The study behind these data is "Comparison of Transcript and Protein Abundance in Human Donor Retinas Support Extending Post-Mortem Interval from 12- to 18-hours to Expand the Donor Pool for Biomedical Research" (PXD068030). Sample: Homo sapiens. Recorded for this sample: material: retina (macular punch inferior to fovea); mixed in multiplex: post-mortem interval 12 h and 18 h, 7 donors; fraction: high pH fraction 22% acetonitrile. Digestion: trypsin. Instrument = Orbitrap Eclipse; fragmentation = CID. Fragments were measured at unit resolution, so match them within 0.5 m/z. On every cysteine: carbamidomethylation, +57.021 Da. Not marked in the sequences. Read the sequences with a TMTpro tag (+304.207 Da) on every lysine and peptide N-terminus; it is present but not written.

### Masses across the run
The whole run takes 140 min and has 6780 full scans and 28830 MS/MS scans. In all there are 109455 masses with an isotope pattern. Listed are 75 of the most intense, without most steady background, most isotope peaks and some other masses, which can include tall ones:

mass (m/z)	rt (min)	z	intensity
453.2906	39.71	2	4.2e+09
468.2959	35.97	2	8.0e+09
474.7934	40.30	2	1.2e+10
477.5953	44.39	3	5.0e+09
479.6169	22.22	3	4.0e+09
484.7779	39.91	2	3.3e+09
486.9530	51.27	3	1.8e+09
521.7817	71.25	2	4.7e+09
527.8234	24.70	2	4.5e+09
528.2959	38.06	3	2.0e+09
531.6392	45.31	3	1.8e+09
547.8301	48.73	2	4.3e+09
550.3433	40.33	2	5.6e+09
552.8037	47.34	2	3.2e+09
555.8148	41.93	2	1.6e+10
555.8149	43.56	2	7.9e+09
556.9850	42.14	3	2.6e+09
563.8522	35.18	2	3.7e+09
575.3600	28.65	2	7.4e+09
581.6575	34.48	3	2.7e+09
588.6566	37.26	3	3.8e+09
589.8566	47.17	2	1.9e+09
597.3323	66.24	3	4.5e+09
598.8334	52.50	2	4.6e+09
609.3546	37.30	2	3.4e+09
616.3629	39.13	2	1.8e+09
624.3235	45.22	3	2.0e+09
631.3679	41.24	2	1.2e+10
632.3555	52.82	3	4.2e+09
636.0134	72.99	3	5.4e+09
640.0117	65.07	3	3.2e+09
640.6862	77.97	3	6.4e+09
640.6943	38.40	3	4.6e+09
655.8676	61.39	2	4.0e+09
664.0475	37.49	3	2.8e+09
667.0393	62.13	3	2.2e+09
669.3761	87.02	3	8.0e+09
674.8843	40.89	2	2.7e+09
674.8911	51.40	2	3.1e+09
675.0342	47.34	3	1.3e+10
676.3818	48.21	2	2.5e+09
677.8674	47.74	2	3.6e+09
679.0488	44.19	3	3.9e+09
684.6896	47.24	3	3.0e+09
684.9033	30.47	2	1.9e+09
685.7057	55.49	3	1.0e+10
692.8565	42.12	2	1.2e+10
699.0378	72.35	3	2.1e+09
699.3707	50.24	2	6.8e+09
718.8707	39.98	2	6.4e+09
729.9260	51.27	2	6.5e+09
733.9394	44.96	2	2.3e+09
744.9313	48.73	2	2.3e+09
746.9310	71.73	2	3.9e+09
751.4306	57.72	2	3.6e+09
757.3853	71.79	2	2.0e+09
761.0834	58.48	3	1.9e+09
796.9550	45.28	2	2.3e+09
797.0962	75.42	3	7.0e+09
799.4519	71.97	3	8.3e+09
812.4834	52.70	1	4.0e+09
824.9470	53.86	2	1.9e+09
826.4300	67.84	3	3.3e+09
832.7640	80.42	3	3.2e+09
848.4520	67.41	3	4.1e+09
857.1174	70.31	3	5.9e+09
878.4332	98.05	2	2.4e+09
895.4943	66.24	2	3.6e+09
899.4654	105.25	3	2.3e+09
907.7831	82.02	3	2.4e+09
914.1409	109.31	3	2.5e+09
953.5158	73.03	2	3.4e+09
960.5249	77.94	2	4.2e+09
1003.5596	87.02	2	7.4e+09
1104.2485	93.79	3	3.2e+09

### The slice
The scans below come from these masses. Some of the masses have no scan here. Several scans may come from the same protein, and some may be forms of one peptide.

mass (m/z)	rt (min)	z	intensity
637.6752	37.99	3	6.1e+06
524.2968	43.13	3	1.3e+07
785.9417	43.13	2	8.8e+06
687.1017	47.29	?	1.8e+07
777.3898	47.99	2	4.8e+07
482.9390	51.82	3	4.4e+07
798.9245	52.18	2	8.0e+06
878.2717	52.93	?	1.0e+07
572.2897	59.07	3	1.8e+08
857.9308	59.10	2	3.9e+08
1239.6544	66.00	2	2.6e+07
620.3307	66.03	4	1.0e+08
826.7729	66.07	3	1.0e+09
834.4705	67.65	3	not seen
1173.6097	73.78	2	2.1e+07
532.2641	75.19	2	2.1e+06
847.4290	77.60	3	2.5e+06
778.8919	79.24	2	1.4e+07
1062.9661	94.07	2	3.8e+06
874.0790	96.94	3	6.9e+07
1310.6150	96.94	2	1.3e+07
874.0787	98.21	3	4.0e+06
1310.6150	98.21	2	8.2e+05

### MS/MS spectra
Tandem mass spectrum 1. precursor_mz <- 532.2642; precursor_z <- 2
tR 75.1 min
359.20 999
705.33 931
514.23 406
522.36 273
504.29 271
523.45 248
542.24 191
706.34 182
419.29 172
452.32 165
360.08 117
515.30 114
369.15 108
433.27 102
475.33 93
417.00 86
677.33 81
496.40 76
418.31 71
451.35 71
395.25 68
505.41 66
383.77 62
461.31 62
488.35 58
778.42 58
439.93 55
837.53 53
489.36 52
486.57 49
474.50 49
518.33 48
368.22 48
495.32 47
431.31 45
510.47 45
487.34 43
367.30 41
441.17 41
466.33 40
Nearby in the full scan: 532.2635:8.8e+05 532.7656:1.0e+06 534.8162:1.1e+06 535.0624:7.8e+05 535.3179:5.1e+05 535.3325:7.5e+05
Labelled peaks: none made
Shortlist: not identified

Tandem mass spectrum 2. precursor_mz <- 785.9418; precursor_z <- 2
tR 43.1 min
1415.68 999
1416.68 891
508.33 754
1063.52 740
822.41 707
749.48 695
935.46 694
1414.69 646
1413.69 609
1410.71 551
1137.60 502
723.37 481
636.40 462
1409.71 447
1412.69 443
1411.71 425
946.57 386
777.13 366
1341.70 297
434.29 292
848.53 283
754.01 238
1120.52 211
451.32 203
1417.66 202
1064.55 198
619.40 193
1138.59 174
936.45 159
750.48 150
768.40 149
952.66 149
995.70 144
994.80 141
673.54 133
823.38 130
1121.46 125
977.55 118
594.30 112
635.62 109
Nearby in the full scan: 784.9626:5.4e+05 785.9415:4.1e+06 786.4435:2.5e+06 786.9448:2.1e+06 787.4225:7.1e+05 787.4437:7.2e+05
Labelled peaks: 451.32 = y1, 508.33 = y2, 636.40 = y3, 749.48 = y4, 848.53 = y5, 977.55 = y6, 1137.60 = y7, 434.29 = b1, 594.30 = b2, 723.37 = b3, 822.41 = b4, 935.46 = b5, 1063.52 = b6, 1120.52 = b7, 619.40 = y3-NH3, 777.13 = parent-H2O++, 750.48 = y4 iso1, 823.38 = b4 iso1, 936.45 = b5 iso1, 1064.55 = b6 iso1, 1121.46 = b7 iso1, 1138.59 = y7 iso1
Shortlist:
1) ECEVLQGK [confident]

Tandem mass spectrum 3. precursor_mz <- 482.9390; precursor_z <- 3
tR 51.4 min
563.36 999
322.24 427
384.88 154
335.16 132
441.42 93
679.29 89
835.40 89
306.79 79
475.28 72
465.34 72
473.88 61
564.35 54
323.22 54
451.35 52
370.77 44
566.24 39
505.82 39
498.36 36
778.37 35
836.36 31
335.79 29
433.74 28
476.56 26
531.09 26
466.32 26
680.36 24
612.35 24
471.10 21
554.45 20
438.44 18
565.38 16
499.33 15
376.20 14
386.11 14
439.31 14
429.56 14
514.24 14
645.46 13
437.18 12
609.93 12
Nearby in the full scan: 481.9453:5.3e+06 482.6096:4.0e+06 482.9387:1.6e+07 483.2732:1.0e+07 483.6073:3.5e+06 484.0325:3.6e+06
Labelled peaks: 322.24 = y2, 566.24 = y4, 679.29 = y5, 778.37 = y6, 835.40 = y7, 376.20 = b1, 475.28 = b2, 612.35 = b3, 306.79 = b3++, 335.16 = b4++, 384.88 = b5++, 441.42 = b6++, 505.82 = b7++, 563.36 = b8++, 680.36 = y5 iso1, 836.36 = y7 iso1
Shortlist:
1) AVHGVLEDFR [confident]

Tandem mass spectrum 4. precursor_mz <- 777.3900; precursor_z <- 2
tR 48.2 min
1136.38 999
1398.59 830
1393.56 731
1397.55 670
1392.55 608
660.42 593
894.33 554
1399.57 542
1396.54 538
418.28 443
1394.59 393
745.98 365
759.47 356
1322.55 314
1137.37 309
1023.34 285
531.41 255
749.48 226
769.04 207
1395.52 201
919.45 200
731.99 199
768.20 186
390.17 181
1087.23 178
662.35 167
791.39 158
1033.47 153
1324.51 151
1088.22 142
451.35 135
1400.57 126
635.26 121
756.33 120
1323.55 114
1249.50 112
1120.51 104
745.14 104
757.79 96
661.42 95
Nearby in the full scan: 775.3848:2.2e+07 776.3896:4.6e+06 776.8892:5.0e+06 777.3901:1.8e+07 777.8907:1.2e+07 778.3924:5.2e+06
Labelled peaks: 635.26 = y5, 894.33 = y7, 1023.34 = y8, 1136.38 = y9, 418.28 = b1, 531.41 = b2, 660.42 = b3, 791.39 = b4, 919.45 = b5, 1033.47 = b6, 1322.55 = b8, 390.17 = a1, 768.20 = parent-H2O++, 661.42 = b3 iso1, 1137.37 = y9 iso1, 1323.55 = b8 iso1
Shortlist:
1) ILEMQNCEGR [confident]

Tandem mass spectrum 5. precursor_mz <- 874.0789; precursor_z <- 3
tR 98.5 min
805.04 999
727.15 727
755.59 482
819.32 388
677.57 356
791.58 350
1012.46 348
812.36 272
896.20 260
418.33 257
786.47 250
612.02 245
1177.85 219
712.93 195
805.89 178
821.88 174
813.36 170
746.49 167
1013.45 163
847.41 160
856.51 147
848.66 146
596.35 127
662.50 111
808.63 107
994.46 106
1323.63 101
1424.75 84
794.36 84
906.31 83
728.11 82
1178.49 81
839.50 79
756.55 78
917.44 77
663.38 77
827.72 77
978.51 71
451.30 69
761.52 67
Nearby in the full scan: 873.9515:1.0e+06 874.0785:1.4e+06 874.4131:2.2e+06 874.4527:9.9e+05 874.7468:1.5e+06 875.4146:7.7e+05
Labelled peaks: 812.36 = y6, 1012.46 = y8, 418.33 = b1, 917.44 = b6, 1323.63 = b9, 662.50 = b9++, 755.59 = b10++, 805.04 = b11++, 1177.85 = b17++, 794.36 = y6-H2O, 994.46 = y8-H2O, 746.49 = b10-H2O++, 839.50 = b12-H2O++, 896.20 = b13-H2O++, 813.36 = y6 iso1, 1013.45 = y8 iso1
Shortlist:
1) IPDTGEYQDWVSICQQETF [probable]

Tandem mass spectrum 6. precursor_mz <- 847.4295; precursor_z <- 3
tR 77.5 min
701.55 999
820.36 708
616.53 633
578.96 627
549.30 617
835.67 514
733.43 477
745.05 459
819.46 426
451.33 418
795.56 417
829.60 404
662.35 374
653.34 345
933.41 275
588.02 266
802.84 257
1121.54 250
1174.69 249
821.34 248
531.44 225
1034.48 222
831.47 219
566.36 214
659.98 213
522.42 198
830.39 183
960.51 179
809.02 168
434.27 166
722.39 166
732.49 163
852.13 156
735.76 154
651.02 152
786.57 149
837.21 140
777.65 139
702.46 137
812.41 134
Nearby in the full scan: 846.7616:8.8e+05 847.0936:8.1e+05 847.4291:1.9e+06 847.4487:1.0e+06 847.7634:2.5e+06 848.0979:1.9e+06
Labelled peaks: none made
Shortlist: not identified

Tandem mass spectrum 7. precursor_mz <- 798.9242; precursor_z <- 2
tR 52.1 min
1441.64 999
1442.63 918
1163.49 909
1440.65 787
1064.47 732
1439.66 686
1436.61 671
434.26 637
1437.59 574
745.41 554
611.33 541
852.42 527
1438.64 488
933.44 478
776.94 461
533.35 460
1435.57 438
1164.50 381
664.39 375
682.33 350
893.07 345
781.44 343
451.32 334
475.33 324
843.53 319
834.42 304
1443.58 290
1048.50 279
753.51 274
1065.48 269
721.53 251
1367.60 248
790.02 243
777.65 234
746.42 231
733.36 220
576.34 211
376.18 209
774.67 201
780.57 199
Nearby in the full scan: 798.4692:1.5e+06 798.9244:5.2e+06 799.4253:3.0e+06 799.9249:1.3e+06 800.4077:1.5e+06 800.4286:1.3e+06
Labelled peaks: 745.41 = y6, 933.44 = y8, 1064.47 = y9, 1163.49 = y10, 434.26 = b1, 533.35 = b2, 664.39 = b3, 852.42 = b5, 1048.50 = b7, 733.36 = b4-H2O, 834.42 = b5-H2O, 790.02 = parent-H2O++, 746.42 = y6 iso1, 1065.48 = y9 iso1, 1164.50 = y10 iso1
Shortlist:
1) EVMSTPVTCLR [confident]

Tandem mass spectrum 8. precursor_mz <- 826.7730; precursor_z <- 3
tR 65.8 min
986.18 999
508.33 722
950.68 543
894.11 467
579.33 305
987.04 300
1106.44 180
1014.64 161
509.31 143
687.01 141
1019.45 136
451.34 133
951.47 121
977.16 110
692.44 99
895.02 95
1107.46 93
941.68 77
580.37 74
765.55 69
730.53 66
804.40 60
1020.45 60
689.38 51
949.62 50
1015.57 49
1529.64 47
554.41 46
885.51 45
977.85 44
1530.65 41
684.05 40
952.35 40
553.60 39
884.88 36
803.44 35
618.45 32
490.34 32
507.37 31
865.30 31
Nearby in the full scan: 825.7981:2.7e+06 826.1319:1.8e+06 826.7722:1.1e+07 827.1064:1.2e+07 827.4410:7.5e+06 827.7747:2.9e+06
Labelled peaks: 451.34 = y1, 508.33 = y2, 579.33 = y3, 692.44 = y4, 949.62 = y6, 687.01 = y9++, 730.53 = y10++, 618.45 = b3, 689.38 = b4, 1019.45 = b7, 1106.44 = b8, 684.05 = b10++, 1529.64 = b11, 765.55 = b11++, 894.11 = b13++, 950.68 = b14++, 986.18 = b15++, 1014.64 = b16++, 490.34 = y2-H2O, 803.44 = y5-H2O, 884.88 = b13-H2O++, 977.16 = b15-H2O++, 509.31 = y2 iso1, 580.37 = y3 iso1, 1020.45 = b7 iso1, 1107.46 = b8 iso1, 1530.65 = b11 iso1
Shortlist:
1) AELADSQSPYYQELAGK [confident]

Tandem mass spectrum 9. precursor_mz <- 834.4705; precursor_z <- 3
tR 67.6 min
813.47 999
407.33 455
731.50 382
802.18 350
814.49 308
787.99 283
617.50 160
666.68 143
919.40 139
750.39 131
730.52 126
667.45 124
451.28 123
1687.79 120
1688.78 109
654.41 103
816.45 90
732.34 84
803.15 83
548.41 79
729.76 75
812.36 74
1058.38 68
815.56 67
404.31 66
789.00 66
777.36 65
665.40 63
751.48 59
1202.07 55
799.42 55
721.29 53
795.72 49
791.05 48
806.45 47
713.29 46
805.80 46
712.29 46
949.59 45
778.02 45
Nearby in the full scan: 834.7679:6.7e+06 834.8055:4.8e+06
Labelled peaks: 451.28 = y1, 548.41 = y2, 813.47 = y5, 407.33 = y5++, 949.59 = y14++, 404.31 = b1, 750.39 = b4, 617.50 = b8++, 666.68 = b9++, 731.50 = b10++, 787.99 = b11++, 1687.79 = b12, 751.48 = b4 iso1, 814.49 = y5 iso1, 1688.78 = b12 iso1
Shortlist:
1) VAQM[Oxidation]PQEEVELLPPAPK as its M+1 isotope [probable]

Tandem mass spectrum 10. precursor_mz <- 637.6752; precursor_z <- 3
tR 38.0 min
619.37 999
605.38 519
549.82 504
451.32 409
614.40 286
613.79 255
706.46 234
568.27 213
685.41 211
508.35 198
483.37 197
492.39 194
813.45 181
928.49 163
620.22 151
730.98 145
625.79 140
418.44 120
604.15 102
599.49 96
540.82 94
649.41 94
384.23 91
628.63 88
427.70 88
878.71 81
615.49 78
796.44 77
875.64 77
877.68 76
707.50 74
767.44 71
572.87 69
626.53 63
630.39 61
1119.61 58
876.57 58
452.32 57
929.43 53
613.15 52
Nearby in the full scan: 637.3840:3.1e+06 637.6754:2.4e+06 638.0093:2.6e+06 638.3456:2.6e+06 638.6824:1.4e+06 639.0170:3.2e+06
Labelled peaks: 451.32 = y1, 614.40 = y2, 685.41 = y3, 813.45 = y4, 928.49 = y5, 572.87 = y7++, 630.39 = b3, 767.44 = b4, 384.23 = b4++, 427.70 = b5++, 492.39 = b6++, 549.82 = b7++, 613.79 = b8++, 649.41 = b9++, 730.98 = b10++, 796.44 = y4-NH3, 483.37 = b6-H2O++, 540.82 = b7-H2O++, 452.32 = y1 iso1, 615.49 = y2 iso1, 929.43 = y5 iso1
Shortlist:
1) LPDHSEN[Deamidated]QAYK [confident]

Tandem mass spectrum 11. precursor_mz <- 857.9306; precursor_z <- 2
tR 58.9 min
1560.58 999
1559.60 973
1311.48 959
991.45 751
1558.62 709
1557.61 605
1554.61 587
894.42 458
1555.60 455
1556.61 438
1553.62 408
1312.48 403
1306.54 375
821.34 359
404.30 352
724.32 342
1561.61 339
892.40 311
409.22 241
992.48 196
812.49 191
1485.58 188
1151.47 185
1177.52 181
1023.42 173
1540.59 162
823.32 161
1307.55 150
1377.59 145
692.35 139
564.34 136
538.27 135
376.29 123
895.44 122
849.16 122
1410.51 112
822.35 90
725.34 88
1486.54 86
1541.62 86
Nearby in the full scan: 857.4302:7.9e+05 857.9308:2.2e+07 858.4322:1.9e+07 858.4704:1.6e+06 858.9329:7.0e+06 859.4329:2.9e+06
Labelled peaks: 409.22 = y3, 538.27 = y4, 724.32 = y5, 823.32 = y6, 894.42 = y7, 1023.42 = y8, 1151.47 = y9, 1311.48 = y10, 404.30 = b1, 564.34 = b2, 692.35 = b3, 821.34 = b4, 892.40 = b5, 991.45 = b6, 1177.52 = b7, 1306.54 = b8, 1377.59 = b9, 1540.59 = b10, 376.29 = a1, 849.16 = parent-H2O++, 725.34 = y5 iso1, 822.35 = b4 iso1, 895.44 = y7 iso1, 992.48 = b6 iso1, 1307.55 = b8 iso1, 1312.48 = y10 iso1, 1541.62 = b10 iso1
Shortlist:
1) VCQEAVWEAYR [confident]

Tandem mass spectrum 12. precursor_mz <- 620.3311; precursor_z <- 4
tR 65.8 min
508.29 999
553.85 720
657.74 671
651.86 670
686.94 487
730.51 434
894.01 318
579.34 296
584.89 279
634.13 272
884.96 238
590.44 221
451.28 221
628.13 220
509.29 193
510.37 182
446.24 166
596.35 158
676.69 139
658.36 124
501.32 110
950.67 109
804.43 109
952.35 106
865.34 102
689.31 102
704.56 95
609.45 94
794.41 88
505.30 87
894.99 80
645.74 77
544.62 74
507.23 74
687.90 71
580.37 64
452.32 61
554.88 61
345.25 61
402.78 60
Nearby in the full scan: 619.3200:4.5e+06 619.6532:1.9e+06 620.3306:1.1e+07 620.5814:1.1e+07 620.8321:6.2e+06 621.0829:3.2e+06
The same neutral mass as scan 8, in a different charge state and at about the same time. Recurring here: scan 8's b4, b13++, b14++, y1, y2, y3, y9++ and y10++.
Labelled peaks: 451.28 = y1, 508.29 = y2, 579.34 = y3, 686.94 = y9++, 730.51 = y10++, 794.41 = y11++, 505.30 = b2, 689.31 = b4, 345.25 = b4++, 804.43 = b5, 553.85 = b8++, 894.01 = b13++, 950.67 = b14++, 544.62 = b8-H2O++, 884.96 = b13-H2O++, 590.44 = a3, 452.32 = y1 iso1, 509.29 = y2 iso1, 580.37 = y3 iso1
Shortlist:
1) AELADSQSPYYQELAGK [confident]

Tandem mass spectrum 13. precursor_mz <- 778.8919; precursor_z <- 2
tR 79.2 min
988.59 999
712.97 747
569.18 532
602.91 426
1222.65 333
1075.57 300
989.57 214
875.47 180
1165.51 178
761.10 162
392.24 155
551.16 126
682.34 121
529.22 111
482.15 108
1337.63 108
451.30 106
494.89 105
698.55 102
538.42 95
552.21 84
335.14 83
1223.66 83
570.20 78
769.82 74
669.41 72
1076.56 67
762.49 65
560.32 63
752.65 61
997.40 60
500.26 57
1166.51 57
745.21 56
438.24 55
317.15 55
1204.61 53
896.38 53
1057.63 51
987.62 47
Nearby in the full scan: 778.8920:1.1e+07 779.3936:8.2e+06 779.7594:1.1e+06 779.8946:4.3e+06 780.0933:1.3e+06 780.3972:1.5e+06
Labelled peaks: 335.14 = y3, 482.15 = y4, 569.18 = y5, 682.34 = y6, 997.40 = y9, 1165.51 = y11, 392.24 = b1, 560.32 = b3, 762.49 = b5, 875.47 = b6, 988.59 = b7, 1075.57 = b8, 1222.65 = b9, 1337.63 = b10, 317.15 = y3-H2O, 551.16 = y5-H2O, 1057.63 = b8-H2O, 1204.61 = b9-H2O, 769.82 = parent-H2O++, 570.20 = y5 iso1, 989.57 = b7 iso1, 1076.56 = b8 iso1, 1166.51 = y11 iso1, 1223.66 = b9 iso1
Shortlist:
1) SPASDLLSFDSN [confident]

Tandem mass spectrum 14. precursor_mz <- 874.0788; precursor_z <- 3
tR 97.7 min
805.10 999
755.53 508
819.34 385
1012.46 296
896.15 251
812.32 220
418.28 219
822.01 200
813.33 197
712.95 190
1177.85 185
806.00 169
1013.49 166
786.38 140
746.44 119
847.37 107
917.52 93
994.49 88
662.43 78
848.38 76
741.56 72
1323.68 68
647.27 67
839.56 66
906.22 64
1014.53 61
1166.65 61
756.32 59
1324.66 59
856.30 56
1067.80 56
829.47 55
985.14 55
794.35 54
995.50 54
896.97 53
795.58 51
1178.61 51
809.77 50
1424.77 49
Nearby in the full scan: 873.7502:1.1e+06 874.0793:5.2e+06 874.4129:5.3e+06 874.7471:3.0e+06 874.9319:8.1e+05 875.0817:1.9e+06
Same precursor as scan 5. The peaks in common include scan 5's b6, b9, b9++, b10++, b11++, b17++, y6 and y8.
Labelled peaks: 812.32 = y6, 1012.46 = y8, 418.28 = b1, 917.52 = b6, 1323.68 = b9, 662.43 = b9++, 755.53 = b10++, 805.10 = b11++, 985.14 = b14++, 1177.85 = b17++, 794.35 = y6-H2O, 994.49 = y8-H2O, 746.44 = b10-H2O++, 839.56 = b12-H2O++, 896.15 = b13-H2O++, 1013.49 = y8 iso1, 1324.66 = b9 iso1
Shortlist:
1) IPDTGEYQDWVSICQQETF [probable]

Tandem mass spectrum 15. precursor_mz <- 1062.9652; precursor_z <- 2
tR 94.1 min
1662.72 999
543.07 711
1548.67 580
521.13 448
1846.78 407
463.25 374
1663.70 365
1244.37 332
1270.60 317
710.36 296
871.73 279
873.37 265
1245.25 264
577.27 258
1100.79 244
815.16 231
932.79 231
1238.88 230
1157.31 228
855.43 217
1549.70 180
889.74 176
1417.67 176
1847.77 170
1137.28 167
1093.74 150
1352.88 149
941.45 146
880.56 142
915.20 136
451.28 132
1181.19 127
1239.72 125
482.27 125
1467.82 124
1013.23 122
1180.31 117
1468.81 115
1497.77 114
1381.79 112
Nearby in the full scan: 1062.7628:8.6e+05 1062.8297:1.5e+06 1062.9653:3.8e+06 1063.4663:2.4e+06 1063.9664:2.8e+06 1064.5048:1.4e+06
Labelled peaks: 463.25 = y4, 577.27 = y5, 855.43 = y7, 941.45 = b5, 1270.60 = b8, 1417.67 = b9, 1548.67 = b10, 1662.72 = b11, 1846.78 = b13, 1549.70 = b10 iso1, 1663.70 = b11 iso1, 1847.77 = b13 iso1
Shortlist:
1) ECTMDLSEFMNPSPY [probable]

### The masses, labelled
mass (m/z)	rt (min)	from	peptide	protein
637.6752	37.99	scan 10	LPDHSEN[Deamidated]QAYK	IMPG1
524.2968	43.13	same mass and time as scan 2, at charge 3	ECEVLQGK	IMPG1
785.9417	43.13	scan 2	ECEVLQGK	IMPG1
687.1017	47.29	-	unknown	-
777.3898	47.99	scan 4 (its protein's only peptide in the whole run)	ILEMQNCEGR	INPP5K (rests on one peptide)
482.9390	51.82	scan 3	AVHGVLEDFR	IMPG1
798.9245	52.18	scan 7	EVMSTPVTCLR	CLCN7
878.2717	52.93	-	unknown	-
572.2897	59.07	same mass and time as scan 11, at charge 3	VCQEAVWEAYR	IMPG1
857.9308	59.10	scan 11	VCQEAVWEAYR	IMPG1
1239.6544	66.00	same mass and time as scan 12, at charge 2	AELADSQSPYYQELAGK	IMPG1
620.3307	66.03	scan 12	AELADSQSPYYQELAGK	IMPG1
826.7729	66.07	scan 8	AELADSQSPYYQELAGK	IMPG1
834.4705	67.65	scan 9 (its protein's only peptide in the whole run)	VAQM[Oxidation]PQEEVELLPPAPK as its M+1 isotope	BRD3 (rests on one peptide)
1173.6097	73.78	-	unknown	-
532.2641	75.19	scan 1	unknown	-
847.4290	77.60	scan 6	unknown	-
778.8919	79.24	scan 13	SPASDLLSFDSN	IMPG1
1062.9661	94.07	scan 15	ECTMDLSEFMNPSPY	CLCN7
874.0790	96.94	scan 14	IPDTGEYQDWVSICQQETF	IMPG1
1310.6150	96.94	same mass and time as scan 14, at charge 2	IPDTGEYQDWVSICQQETF	IMPG1
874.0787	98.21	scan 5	IPDTGEYQDWVSICQQETF	IMPG1
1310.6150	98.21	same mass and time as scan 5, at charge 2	IPDTGEYQDWVSICQQETF	IMPG1

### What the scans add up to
- Scans 2, 3, 5, 8, 10, 11, 12, 13 and 14: 7 peptides of Interphotoreceptor matrix proteoglycan 1 (IMPG1, Q17R60). These scans cover residues 101-111, 117-135, 249-265, 317-328, 652-661, 736-743 and 749-759 of its 797 residues.
- Scans 7 and 15: 2 peptides of H(+)/Cl(-) exchange transporter 7 (CLCN7, P51798). These scans cover residues 629-639 and 732-746 of its 805 residues.